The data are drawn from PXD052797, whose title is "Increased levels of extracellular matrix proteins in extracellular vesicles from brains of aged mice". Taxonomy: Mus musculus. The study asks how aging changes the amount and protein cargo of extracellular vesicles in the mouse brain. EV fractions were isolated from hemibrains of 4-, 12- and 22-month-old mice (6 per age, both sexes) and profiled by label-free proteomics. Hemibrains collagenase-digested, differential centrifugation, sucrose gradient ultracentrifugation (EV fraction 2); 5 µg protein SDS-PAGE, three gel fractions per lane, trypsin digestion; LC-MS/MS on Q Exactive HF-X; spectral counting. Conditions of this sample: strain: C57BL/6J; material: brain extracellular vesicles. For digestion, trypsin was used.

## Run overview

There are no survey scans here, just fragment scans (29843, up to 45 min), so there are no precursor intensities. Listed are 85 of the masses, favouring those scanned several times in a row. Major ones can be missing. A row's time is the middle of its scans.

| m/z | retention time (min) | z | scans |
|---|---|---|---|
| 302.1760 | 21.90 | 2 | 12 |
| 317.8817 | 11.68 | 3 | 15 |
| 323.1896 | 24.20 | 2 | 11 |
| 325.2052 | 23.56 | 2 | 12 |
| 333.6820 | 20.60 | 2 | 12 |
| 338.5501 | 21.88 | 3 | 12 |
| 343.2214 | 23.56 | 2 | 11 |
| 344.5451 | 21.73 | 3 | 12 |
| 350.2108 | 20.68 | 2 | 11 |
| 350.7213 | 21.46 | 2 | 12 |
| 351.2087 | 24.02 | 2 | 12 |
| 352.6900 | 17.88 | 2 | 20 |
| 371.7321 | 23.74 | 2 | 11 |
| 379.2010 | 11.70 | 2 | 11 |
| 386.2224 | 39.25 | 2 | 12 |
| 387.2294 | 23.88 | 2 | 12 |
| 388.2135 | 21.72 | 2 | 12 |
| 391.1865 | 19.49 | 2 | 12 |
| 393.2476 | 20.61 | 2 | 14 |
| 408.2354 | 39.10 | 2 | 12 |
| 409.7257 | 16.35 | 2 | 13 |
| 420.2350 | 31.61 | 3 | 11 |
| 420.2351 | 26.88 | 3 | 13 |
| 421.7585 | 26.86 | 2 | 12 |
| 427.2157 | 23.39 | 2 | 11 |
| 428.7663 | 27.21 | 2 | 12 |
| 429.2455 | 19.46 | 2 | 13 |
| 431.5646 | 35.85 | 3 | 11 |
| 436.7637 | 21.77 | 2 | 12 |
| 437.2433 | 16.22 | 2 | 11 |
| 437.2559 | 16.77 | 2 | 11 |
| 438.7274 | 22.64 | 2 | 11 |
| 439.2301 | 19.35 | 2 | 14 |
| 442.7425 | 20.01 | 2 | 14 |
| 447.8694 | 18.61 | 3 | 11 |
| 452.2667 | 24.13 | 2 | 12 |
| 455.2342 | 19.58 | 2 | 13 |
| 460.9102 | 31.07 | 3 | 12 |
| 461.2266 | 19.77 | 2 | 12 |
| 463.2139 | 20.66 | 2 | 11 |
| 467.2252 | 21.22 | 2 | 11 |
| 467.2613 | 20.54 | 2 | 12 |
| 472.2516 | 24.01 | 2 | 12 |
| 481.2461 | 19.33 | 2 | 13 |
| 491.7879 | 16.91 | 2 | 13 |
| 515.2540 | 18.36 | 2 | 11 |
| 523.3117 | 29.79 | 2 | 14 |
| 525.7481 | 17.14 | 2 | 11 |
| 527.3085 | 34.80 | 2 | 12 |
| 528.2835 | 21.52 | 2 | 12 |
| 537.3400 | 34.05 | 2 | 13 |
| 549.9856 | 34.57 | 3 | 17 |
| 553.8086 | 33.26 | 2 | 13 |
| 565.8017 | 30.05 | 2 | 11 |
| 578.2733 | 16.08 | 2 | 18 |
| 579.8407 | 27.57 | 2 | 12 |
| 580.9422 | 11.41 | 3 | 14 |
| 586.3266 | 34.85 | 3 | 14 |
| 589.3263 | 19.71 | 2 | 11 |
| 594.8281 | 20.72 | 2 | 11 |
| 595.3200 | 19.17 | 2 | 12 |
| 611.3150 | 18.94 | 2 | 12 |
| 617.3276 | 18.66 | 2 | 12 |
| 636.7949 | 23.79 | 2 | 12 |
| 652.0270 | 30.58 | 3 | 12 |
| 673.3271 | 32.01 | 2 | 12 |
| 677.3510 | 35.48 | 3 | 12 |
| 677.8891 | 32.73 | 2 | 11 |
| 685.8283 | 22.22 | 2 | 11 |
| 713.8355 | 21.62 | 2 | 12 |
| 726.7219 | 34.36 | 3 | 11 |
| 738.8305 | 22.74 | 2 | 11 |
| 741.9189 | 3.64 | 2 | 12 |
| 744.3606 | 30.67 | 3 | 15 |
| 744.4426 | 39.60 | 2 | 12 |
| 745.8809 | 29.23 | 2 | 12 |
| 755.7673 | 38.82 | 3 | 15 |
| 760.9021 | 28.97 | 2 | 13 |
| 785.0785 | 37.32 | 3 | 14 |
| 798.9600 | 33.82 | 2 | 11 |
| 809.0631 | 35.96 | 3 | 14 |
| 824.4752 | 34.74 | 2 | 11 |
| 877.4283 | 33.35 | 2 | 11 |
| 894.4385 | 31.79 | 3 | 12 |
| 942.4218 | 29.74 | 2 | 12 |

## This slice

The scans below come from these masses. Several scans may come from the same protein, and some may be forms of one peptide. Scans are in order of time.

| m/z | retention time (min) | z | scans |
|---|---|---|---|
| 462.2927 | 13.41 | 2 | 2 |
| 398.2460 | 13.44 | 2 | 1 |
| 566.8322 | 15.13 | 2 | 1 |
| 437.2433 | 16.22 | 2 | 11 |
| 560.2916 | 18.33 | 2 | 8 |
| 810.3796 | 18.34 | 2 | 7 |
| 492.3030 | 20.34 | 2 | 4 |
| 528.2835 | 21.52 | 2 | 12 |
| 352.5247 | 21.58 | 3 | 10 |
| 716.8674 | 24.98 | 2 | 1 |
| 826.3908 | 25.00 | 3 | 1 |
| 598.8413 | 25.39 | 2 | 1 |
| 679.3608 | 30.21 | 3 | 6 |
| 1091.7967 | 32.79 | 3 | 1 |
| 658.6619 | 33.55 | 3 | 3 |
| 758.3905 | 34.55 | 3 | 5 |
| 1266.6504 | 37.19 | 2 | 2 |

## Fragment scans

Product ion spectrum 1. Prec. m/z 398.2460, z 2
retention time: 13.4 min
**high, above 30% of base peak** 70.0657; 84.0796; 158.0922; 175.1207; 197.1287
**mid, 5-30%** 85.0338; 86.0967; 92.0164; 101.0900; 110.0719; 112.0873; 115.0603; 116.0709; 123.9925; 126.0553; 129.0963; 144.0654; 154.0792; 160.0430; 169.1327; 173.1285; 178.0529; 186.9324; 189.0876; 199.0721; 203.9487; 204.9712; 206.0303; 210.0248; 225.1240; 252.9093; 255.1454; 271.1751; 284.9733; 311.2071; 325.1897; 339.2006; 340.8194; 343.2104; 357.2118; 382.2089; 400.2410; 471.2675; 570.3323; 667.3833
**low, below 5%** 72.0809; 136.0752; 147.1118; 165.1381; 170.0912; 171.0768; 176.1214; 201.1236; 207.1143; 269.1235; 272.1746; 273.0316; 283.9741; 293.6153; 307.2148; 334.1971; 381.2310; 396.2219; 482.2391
ID: KPVQAPR, probability 99%
Peak annotations: 84.0796 immonium K-NH3, 158.0922 y1-NH3+, 175.1207 y1+, 70.0657 immonium P, 471.2675 y4+, 667.3833 y6+, 255.1454 y2-NH3+, 570.3323 y5+, 112.0873 immonium R-NH3, 343.2104 y3+, 325.1897 int(PVQ), 272.1746 y2+, 396.2219 int(PVQA), 334.1971 y6++, 72.0809 immonium V, 307.2148 b3-H2O+

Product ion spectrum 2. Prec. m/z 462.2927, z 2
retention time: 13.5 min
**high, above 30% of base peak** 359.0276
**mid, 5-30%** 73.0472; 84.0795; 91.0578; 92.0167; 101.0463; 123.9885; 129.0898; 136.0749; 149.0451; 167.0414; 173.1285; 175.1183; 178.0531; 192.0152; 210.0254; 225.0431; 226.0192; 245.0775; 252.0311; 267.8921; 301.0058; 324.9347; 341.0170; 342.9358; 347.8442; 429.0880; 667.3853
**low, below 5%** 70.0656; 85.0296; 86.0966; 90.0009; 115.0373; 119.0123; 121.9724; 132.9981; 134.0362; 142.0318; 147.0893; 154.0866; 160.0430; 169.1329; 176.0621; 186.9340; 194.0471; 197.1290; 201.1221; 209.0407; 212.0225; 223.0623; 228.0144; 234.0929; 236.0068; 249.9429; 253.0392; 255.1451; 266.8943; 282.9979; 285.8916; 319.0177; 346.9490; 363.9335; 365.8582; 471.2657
Against scan 1, the neutral mass is about 128.09 Da heavier. Recurring here: that scan's y1+, y4+ and y6+.
ID: KKPVQAPR, probability 90%
Peak annotations: 84.0795 immonium K-NH3, 667.3853 y6+, 175.1183 y1+, 70.0656 immonium P, 471.2657 y4+, 255.1451 y2-NH3+

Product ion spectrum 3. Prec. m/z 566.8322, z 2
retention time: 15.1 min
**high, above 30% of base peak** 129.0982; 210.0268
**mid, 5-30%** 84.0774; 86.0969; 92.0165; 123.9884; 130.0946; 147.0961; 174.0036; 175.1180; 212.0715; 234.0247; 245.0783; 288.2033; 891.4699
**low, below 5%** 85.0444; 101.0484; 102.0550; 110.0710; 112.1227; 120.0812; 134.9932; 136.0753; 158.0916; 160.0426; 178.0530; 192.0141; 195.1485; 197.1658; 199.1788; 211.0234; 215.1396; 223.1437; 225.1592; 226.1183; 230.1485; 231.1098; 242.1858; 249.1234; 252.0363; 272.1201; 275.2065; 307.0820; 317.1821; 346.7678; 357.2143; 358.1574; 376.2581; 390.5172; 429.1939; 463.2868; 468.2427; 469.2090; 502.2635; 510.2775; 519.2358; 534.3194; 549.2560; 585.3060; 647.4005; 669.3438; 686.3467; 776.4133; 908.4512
ID: LKDELASTKK, probability 90%
Peak annotations: 86.0969 immonium L/I, 891.4699 y8+, 275.2065 y2+, 534.3194 y5+, 463.2868 y4+, 242.1858 b2+, 376.2581 y3+, 647.4005 y6+, 468.2427 b4-H2O+, 357.2143 b3+, 102.0550 immonium E, 225.1592 b2-NH3+

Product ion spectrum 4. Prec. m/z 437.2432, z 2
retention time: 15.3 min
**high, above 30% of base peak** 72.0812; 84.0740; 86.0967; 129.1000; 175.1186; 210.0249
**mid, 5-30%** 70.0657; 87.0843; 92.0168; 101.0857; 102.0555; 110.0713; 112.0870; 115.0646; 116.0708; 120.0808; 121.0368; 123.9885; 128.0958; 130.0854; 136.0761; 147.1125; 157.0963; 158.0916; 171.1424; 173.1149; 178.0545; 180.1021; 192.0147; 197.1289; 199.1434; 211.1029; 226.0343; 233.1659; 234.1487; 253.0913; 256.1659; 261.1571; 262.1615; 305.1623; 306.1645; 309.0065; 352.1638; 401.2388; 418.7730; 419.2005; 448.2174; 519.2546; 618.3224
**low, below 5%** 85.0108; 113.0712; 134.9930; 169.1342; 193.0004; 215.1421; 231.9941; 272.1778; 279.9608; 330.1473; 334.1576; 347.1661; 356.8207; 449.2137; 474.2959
ID: GVVVATGDR, probability 99%
Peak annotations: 175.1186 y1+, 129.1000 a2+, 72.0812 immonium V, 158.0916 y1-NH3+, 157.0963 b2+, 519.2546 y5+, 256.1659 b3+, 618.3224 y6+, 448.2174 y4+, 112.0870 immonium R-NH3, 347.1661 y3+, 330.1473 y3-NH3+

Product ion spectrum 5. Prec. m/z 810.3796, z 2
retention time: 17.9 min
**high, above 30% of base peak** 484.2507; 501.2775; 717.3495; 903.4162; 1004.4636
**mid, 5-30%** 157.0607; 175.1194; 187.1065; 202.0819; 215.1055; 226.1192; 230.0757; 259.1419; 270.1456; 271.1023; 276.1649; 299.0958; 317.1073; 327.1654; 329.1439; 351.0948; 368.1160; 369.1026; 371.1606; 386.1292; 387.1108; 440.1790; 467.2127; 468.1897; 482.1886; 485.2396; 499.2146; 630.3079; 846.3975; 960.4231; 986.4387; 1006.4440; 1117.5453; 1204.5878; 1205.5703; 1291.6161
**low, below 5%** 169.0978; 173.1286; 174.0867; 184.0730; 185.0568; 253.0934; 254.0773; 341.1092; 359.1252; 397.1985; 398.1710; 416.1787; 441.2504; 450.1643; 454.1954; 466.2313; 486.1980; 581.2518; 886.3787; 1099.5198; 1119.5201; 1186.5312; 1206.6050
ID: VDNSSLTGESEPQTR, probability 99%
Peak annotations: 501.2775 y4+, 1004.4636 y9+, 903.4162 b9+, 717.3495 b7+, 484.2507 y4-NH3+, 1117.5453 y10+, 1204.5878 y11+, 215.1055 b2+, 202.0819 int(NS), 175.1194 y1+, 230.0757 int(DN), 226.1192 int(PQ), 846.3975 y7+, 329.1439 b3+, 1291.6161 y12+, 317.1073 int(DNS), 187.1065 a2+, 276.1649 y2+, 327.1654 int(PQT), 986.4387 y9-H2O+, 259.1419 y2-NH3+, 416.1787 b4+, 1099.5198 y10-H2O+, 886.3787 b9-NH3+, 174.0867 int(NS-CO), 398.1710 b4-H2O+, 184.0730 int(NS-H2O)

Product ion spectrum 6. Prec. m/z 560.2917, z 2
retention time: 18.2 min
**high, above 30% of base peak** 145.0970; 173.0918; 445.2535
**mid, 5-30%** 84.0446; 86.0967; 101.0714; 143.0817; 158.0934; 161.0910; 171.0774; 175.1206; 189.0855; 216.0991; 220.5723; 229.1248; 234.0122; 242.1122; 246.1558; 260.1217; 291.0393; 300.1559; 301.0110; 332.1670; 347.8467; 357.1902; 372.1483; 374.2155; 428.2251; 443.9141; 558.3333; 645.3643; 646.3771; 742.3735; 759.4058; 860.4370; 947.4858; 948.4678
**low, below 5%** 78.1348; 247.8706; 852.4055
ID: TASTNSIAQAR, probability 99%
Peak annotations: 145.0970 a2+, 445.2535 y4+, 173.0918 b2+, 558.3333 y5+, 645.3643 y6+, 759.4058 y7+, 175.1206 y1+, 947.4858 y9+, 101.0714 immonium Q, 374.2155 y3+, 242.1122 b3-H2O+, 171.0774 int(ST-H2O), 158.0934 y1-NH3+, 86.0967 immonium L/I, 260.1217 b3+, 428.2251 y4-NH3+, 161.0910 int(ST-CO), 216.0991 int(TN), 246.1558 y2+, 189.0855 int(ST), 357.1902 y3-NH3+, 742.3735 y7-NH3+, 84.0446 immonium Q-NH3

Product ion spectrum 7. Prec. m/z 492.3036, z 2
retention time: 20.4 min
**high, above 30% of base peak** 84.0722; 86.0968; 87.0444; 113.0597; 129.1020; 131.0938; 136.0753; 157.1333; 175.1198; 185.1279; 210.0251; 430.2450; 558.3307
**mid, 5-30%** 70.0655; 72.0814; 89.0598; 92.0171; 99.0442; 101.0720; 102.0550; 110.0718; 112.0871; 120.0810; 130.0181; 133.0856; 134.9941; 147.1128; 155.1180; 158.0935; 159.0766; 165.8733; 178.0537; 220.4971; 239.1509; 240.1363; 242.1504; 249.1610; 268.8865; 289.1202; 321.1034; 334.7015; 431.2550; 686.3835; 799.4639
ID: ALLQKPSAR, probability 99%
Peak annotations: 86.0968 immonium L/I, 430.2450 y4+, 157.1333 a2+, 175.1198 y1+, 185.1279 b2+, 558.3307 y5+, 70.0655 immonium P, 686.3835 y6+, 799.4639 y7+, 158.0935 y1-NH3+, 334.7015 y6-H2O++, 112.0871 immonium R-NH3

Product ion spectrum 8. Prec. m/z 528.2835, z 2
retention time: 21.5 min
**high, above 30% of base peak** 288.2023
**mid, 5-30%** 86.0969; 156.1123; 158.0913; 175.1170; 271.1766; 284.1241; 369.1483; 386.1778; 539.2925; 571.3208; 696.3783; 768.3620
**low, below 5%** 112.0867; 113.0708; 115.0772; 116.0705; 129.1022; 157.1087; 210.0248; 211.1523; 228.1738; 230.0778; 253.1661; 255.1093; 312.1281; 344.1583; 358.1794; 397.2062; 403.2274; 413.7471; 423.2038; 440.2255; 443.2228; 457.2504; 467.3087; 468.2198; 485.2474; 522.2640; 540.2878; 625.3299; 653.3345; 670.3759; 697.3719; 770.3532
ID: GGDRVPADLR, probability 80%; alternatively GGDRVPADIR, probability 15%
Peak annotations under the best match: 288.2023 y2+, 768.3620 b8+, 175.1170 y1+, 571.3208 y5+, 386.1778 b4+, 369.1483 b4-NH3+, 271.1766 y2-NH3+, 86.0969 immonium L/I, 158.0913 y1-NH3+, 284.1241 int(PAD), 670.3759 y6+, 457.2504 a5+, 112.0867 immonium R-NH3, 485.2474 b5+, 468.2198 b5-NH3+, 413.7471 y7++, 230.0778 b3+, 653.3345 b7+, 157.1087 y1-H2O+, 403.2274 y3+, 397.2062 int(PADL), 358.1794 a4+

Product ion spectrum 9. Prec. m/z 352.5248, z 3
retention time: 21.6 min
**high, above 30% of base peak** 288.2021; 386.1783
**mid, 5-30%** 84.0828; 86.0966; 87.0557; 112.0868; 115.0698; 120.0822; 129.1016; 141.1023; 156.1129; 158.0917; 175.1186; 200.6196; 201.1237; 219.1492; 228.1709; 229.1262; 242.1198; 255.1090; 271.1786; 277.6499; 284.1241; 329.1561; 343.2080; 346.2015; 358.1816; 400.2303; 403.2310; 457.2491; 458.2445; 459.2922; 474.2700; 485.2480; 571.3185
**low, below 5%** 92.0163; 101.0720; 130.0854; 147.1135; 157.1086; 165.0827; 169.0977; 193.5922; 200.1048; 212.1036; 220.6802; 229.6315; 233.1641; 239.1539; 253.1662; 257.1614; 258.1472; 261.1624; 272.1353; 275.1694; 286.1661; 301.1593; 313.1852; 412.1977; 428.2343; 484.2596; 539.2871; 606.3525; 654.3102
ID: GGDRVPADLR, probability 80%; alternatively GGDRVPADIR, probability 15%
Peak annotations under the best match: 288.2021 y2+, 386.1783 b4+, 175.1186 y1+, 229.1262 y4-NH3++, 86.0966 immonium L/I, 403.2310 y3+, 457.2491 y4-NH3+, 474.2700 y4+, 329.1561 int(GDR), 571.3185 y5+, 485.2480 b5+, 87.0557 a2+, 284.1241 int(PAD), 112.0868 immonium R-NH3, 271.1786 y2-NH3+, 158.0917 y1-NH3+, 141.1023 int(PA-CO), 358.1816 a4+, 277.6499 y5-NH3++, 272.1353 int(DR), 193.5922 b4++, 169.0977 int(PA), 286.1661 y5++, 157.1086 y1-H2O+

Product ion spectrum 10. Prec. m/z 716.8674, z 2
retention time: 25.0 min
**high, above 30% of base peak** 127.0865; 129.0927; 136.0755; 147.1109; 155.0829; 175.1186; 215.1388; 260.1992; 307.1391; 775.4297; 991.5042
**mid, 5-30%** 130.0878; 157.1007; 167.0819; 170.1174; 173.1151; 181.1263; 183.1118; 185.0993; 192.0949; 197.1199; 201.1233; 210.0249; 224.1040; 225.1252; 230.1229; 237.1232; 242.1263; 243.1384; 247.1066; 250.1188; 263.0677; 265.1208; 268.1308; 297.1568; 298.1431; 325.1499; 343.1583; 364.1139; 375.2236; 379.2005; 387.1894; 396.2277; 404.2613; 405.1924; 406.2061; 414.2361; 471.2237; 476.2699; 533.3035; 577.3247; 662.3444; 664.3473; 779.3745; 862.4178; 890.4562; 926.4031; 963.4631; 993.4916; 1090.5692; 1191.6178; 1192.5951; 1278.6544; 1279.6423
ID: GPSTVTDLEETKR, probability 99%
Peak annotations: 991.5042 y8+, 127.0865 a2+, 175.1186 y1+, 775.4297 y6+, 155.0829 b2+, 890.4562 y7+, 1090.5692 y9+, 325.1499 b4-H2O+, 224.1040 b3-H2O+, 533.3035 y4+, 404.2613 y3+, 662.3444 y5+, 1278.6544 y11+, 1191.6178 y10+, 343.1583 b4+
Likely also present: EIYTM[Oxidation]DSTTDIK (2+, m/z 716.83): 147.1109 y1+, 375.2236 y3+, 476.2699 y4+, 664.3473 y6+, 779.3745 y7+

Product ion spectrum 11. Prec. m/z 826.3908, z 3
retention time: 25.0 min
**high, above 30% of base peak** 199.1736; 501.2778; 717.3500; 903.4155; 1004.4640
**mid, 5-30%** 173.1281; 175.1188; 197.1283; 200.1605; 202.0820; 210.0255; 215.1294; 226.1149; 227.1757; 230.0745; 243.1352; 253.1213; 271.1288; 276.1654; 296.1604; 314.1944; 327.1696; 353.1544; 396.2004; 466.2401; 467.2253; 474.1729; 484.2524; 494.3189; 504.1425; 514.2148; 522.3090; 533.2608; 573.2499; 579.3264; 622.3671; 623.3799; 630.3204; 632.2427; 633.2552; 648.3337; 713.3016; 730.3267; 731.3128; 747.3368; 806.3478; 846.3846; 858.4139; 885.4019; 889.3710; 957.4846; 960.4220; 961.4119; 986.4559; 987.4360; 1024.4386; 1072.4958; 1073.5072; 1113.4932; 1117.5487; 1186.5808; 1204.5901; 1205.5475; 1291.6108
Against scan 5, the neutral mass is about 857.41 Da heavier. Shared peaks include scan 5's y1+, y2+, y4+, y7+, y9+, y10+, y11+ and y12+. Moved by the same mass: that scan's b2+ to 1072.4958 (b10+ here).
ID: IISAHGC[Trioxidation]KVDNSSLTGESEPQTR, probability 60%; alternatively another sequence or form, probability 40%
Peak annotations: 501.2778 y4+, 1004.4640 y9+, 903.4155 y8+, 717.3500 y6+, 484.2524 y4-NH3+, 846.3846 y7+, 1117.5487 y10+, 175.1188 y1+, 1204.5901 y11+, 227.1757 b2+, 630.3204 y5+, 579.3264 b6+, 858.4139 b8+, 730.3267 b7+, 522.3090 b5+, 353.1544 int(SAHG), 1291.6108 y12+, 986.4559 y9-H2O+, 957.4846 b9+, 1073.5072 b10+ isotope, 202.0820 int(NS), 276.1654 y2+, 474.1729 int(HGC[Trioxidation]K), 987.4360 y9-NH3+, 1072.4958 b10+, 1186.5808 y11-H2O+, 885.4019 y8-H2O+

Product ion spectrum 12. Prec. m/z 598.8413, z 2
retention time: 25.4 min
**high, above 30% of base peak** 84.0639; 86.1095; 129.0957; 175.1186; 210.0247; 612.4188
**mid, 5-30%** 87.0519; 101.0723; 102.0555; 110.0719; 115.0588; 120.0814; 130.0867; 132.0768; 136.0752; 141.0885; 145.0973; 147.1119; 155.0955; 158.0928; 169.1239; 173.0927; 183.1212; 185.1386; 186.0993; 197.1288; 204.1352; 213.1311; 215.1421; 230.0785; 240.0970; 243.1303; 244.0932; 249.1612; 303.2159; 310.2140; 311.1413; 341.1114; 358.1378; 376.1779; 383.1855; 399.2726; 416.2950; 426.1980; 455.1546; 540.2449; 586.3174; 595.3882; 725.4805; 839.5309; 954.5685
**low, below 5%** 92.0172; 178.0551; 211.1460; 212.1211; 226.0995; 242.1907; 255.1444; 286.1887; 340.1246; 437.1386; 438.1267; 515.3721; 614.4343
ID: GGQDNIPVLKR, probability 99%
Peak annotations: 612.4188 y5+, 175.1186 y1+, 101.0723 immonium Q, 954.5685 y8+, 358.1378 b4+, 839.5309 y7+, 416.2950 y3+, 595.3882 y5-NH3+, 341.1114 b4-NH3+, 310.2140 int(IPV), 399.2726 y3-NH3+, 303.2159 y2+, 158.0928 y1-NH3+, 455.1546 b5-NH3+, 286.1887 y2-NH3+, 515.3721 y4+, 340.1246 b4-H2O+

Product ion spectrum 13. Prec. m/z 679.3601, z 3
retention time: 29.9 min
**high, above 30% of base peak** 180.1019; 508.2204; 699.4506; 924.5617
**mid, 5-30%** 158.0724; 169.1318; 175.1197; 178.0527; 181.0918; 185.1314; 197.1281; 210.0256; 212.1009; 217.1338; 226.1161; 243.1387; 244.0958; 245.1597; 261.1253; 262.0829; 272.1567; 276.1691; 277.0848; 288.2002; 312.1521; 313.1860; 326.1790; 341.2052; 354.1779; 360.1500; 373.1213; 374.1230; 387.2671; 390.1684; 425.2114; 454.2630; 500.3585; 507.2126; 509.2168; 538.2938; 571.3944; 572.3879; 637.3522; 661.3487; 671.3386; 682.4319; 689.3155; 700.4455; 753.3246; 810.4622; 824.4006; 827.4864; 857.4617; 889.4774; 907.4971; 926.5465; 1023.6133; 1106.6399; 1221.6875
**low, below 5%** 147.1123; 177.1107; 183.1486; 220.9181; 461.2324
ID: IM[Oxidation]ESFKNM[Oxidation]VPQQALVIR, probability 99%
Peak annotations: 924.5617 y8+, 699.4506 y6+, 175.1197 y1+, 571.3944 y5+, 261.1253 b2+, 197.1281 b2-CH4SO+, 354.1779 int(PQQ), 387.2671 y3+, 288.2002 y2+, 538.2938 int(PQQAL), 500.3585 y4+, 425.2114 int(PQQA), 682.4319 y6-NH3+, 454.2630 y8-NH3++, 390.1684 b3+, 1023.6133 y9+, 313.1860 int(QAL)

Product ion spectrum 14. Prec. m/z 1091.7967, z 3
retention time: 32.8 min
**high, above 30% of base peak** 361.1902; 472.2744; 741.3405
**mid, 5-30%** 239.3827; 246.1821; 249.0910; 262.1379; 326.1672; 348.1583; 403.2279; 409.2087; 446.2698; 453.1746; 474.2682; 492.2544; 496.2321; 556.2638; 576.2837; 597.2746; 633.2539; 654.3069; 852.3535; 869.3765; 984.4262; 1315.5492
ID: M[Oxidation]TVAHM[Oxidation]WFDNQIHEADTTEDQSGTSFDK, probability 90%
Peak annotations: 741.3405 y7+, 249.0910 b2+, 262.1379 y2+, 496.2321 y4+, 1315.5492 y12+, 654.3069 y6+, 492.2544 b5-CH4SO+, 556.2638 b5+, 633.2539 b10++, 453.1746 int(HEAD), 984.4262 y9+, 348.1583 b3+, 409.2087 y3+

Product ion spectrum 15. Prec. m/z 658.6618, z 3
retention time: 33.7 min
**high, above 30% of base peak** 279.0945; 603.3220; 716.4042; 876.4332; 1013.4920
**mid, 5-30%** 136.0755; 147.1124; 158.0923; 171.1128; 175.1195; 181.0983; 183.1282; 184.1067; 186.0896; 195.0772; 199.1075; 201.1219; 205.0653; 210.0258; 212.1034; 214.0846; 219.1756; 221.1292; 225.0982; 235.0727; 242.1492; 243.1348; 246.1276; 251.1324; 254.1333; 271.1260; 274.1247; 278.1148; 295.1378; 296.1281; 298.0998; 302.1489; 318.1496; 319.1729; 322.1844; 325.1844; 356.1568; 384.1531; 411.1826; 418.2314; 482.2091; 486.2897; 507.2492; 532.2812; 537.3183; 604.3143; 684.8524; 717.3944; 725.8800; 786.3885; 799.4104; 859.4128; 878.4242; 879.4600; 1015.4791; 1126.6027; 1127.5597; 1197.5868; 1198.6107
ID: NPTFM[Oxidation]GLALHC[Carbamidomethyl]IANVGSR, probability 90%
Peak annotations: 876.4332 y8+, 603.3220 y6+, 1013.4920 y9+, 716.4042 y7+, 195.0772 b2-NH3+, 175.1195 y1+, 507.2492 y9++, 532.2812 y5+, 212.1034 b2+, 319.1729 y3+, 171.1128 int(GL), 295.1378 b3-H2O+, 242.1492 int(GLA), 302.1489 y3-NH3+, 158.0923 y1-NH3+, 205.0653 int(M[Oxidation]G), 199.1075 int(PT), 181.0983 int(PT-H2O), 322.1844 int(ALH), 859.4128 y8-NH3+, 184.1067 a2+, 296.1281 b3-NH3+, 411.1826 int(LHC[Carbamidomethyl]), 318.1496 int(M[Oxidation]GL)

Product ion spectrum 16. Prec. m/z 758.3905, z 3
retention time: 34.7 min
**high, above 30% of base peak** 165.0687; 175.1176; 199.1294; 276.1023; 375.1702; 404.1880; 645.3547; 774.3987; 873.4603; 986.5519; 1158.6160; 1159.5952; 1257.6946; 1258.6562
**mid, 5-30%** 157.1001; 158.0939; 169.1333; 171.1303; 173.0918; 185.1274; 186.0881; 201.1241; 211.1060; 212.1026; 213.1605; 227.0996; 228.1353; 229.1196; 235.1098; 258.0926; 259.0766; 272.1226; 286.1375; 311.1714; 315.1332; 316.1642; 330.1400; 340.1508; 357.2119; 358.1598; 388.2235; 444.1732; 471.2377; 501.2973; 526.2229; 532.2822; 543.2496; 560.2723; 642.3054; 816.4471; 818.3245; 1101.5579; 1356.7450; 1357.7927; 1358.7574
ID: M[Oxidation]QVNAEEVVVGDLVEIKGGDR, probability 99%
Peak annotations: 1158.6160 y11+, 1257.6946 y12+, 175.1176 y1+, 986.5519 y9+, 276.1023 b2+, 404.1880 y4+, 375.1702 b3+, 774.3987 y7+, 1356.7450 y13+, 311.1714 b3-CH4SO+, 532.2822 y5+, 201.1241 int(EV-CO), 259.0766 b2-NH3+, 229.1196 int(EV), 212.1026 b2-CH4SO+, 444.1732 int(NAEE), 228.1353 int(QV), 158.0939 y1-NH3+, 358.1598 int(EEV), 211.1060 int(EV-H2O), 186.0881 int(NA), 818.3245 b7+, 272.1226 int(VGD), 330.1400 y3-NH3+, 286.1375 int(GDL), 213.1605 int(LV), 258.0926 b2-H2O+, 340.1508 int(EEV-H2O)

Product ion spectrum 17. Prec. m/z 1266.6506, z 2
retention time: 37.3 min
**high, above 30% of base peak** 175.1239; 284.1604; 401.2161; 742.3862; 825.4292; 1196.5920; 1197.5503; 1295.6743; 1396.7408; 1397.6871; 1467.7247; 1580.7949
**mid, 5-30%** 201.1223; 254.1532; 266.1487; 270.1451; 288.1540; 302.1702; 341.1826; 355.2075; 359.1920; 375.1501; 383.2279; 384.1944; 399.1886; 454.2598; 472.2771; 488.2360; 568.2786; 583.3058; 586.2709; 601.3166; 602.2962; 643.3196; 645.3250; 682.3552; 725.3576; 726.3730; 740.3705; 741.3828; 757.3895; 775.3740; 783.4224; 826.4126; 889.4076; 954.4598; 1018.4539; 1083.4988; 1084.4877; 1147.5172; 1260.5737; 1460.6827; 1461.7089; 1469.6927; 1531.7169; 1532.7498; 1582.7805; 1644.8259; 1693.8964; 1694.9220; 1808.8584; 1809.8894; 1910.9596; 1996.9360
ID: LSTVASTDILATVLEEM[Oxidation]PPFPER, probability 99%
Peak annotations: 742.3862 y6+, 1196.5920 y10-CH4SO+, 284.1604 b3-H2O+, 401.2161 y3+, 1083.4988 y9-CH4SO+, 725.3576 y6-NH3+, 954.4598 y8-CH4SO+, 1260.5737 y10+, 359.1920 int(STVA), 270.1451 int(STV-H2O), 1693.8964 y15-CH4SO+, 383.2279 b4-H2O+, 775.3740 b8+, 1531.7169 y13+, 454.2598 b5-H2O+, 375.1501 int(ASTD), 1460.6827 y12+, 201.1223 b2+, 889.4076 y7+, 1018.4539 y8+, 1644.8259 y14+, 645.3250 y5+, 288.1540 int(STV), 302.1702 b3+, 472.2771 b5+, 384.1944 y3-NH3+, 1147.5172 y9+

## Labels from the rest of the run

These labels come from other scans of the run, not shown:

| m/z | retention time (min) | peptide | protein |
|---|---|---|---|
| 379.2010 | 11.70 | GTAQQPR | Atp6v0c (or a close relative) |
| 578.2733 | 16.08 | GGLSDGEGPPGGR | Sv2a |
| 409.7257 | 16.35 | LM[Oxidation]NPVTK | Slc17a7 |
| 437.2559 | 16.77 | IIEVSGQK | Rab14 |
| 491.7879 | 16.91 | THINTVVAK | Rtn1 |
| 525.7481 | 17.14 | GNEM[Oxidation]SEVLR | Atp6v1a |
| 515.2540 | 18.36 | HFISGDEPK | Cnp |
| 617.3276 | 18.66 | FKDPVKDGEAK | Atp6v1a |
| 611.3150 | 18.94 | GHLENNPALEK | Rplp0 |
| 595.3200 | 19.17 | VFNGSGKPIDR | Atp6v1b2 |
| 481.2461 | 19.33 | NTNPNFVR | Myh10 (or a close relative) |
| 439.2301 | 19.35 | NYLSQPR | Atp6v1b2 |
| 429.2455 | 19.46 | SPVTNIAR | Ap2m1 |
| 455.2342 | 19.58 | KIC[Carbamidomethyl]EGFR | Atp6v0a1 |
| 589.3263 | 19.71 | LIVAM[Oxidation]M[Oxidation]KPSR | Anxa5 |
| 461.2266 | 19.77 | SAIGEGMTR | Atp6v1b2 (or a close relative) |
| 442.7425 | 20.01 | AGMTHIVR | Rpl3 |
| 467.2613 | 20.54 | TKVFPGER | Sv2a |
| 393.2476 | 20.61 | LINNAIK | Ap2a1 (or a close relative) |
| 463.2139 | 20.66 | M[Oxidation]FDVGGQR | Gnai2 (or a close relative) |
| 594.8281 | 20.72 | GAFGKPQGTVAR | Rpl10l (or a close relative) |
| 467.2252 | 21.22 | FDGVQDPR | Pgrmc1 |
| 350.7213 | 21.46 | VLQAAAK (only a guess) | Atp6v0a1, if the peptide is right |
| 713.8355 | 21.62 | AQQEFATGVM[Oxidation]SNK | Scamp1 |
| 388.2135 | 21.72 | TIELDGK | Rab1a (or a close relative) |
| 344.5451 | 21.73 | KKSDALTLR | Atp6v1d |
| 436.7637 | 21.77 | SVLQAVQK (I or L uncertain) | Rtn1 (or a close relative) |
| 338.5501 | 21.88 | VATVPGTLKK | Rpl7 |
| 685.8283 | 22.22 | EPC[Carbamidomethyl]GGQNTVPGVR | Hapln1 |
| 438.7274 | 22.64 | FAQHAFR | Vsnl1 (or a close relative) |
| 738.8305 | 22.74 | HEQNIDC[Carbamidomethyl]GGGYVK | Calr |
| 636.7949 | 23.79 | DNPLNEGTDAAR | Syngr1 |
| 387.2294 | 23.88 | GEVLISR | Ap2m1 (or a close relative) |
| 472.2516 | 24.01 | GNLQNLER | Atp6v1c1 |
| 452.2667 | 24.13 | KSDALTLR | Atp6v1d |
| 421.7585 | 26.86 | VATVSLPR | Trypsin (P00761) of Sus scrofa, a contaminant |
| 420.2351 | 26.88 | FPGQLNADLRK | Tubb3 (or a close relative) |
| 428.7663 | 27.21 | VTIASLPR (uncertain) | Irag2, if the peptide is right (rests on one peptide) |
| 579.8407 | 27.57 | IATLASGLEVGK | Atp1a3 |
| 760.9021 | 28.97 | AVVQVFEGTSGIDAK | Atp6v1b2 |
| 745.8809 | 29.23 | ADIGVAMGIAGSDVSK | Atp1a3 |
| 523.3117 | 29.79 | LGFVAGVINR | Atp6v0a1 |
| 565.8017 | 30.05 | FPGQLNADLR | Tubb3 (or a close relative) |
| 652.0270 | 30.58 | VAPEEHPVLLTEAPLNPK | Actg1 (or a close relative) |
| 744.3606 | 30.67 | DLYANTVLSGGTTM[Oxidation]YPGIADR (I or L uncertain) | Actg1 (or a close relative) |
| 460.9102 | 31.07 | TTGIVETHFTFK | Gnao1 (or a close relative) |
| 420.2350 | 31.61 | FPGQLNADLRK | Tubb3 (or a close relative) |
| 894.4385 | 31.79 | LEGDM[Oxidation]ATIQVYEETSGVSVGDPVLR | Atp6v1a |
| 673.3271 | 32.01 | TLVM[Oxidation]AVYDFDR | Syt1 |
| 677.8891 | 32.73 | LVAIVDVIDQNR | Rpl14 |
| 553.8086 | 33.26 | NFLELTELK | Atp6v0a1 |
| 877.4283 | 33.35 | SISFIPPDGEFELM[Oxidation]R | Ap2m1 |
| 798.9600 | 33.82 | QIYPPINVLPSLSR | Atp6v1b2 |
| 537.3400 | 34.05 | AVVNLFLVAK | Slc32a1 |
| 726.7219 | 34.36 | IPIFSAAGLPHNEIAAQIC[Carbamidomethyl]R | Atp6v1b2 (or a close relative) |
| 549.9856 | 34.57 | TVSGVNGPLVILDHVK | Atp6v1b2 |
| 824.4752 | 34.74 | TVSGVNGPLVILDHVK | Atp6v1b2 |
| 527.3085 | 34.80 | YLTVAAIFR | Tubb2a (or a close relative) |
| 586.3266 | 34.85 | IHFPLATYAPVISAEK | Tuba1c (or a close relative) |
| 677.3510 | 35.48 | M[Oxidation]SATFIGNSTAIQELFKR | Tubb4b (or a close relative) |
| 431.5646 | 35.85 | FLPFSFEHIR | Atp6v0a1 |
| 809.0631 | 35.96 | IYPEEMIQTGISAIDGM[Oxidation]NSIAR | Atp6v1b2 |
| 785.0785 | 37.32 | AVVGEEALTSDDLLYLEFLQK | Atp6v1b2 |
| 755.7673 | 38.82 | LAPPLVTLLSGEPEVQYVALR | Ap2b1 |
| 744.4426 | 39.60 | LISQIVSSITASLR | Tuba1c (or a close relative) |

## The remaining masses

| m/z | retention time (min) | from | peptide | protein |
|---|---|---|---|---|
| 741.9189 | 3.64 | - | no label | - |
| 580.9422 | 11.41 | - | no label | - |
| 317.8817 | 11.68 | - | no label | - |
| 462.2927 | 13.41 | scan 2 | KKPVQAPR | Slc12a5 |
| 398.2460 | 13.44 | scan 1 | KPVQAPR | Slc12a5 |
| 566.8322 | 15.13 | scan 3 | LKDELASTKK | Bcap31 |
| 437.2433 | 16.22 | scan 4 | GVVVATGDR | Atp1a3 |
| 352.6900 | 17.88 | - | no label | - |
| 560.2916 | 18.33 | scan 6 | TASTNSIAQAR | Gng12 |
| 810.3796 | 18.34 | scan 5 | VDNSSLTGESEPQTR | Atp1a3 (or a close relative) |
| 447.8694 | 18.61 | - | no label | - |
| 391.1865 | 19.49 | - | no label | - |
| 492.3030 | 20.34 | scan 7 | ALLQKPSAR | Grm2 |
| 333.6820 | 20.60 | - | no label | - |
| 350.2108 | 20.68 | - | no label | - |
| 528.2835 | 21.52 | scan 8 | GGDRVPADLR (I or L uncertain) | Atp1a3 (or a close relative) |
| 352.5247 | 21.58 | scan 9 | GGDRVPADLR (I or L uncertain) | Atp1a3 (or a close relative) |
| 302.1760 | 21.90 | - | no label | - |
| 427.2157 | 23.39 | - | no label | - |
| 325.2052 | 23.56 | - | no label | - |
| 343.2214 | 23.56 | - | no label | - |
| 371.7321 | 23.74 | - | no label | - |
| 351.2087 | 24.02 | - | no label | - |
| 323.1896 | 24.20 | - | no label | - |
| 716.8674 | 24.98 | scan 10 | GPSTVTDLEETKR | Ap2a2 |
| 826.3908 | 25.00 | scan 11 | IISAHGC[Trioxidation]KVDNSSLTGESEPQTR (uncertain) | Atp1a3, if the peptide is right |
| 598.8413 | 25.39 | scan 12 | GGQDNIPVLKR | Atp1a3 |
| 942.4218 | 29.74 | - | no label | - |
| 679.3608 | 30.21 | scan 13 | IM[Oxidation]ESFKNM[Oxidation]VPQQALVIR | Atp1a3 (or a close relative) |
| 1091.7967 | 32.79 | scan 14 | M[Oxidation]TVAHM[Oxidation]WFDNQIHEADTTEDQSGTSFDK | Atp1a3 |
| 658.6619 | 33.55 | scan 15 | NPTFM[Oxidation]GLALHC[Carbamidomethyl]IANVGSR | Ap2a2 |
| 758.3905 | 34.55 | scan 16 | M[Oxidation]QVNAEEVVVGDLVEIKGGDR | Atp1a3 |
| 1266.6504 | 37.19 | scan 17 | LSTVASTDILATVLEEM[Oxidation]PPFPER | Ap2a2 |
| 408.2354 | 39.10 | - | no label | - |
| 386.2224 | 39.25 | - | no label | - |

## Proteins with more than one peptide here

- Scans 1 and 2: 2 peptides of Solute carrier family 12 member 5 (Slc12a5, Q91V14). These scans cover residues 112-119 of its 1138 residues.
- Scans 4, 5, 8, 9, 12, 13, 14 and 16: 7 peptides of Sodium/potassium-transporting ATPase subunit alpha-3 (Atp1a3, Q6PIC6). These scans cover residues 147-163, 168-194, 203-217, 246-254, 376-403 and 425-435 of its 1013 residues. 3 of the peptides could also come from a close relative. Scan 11 may belong here too.
- Scans 10, 15 and 17: 3 peptides of AP-2 complex subunit alpha-2 (Ap2a2, P17427). These scans cover residues 124-141, 585-607 and 620-632 of its 938 residues.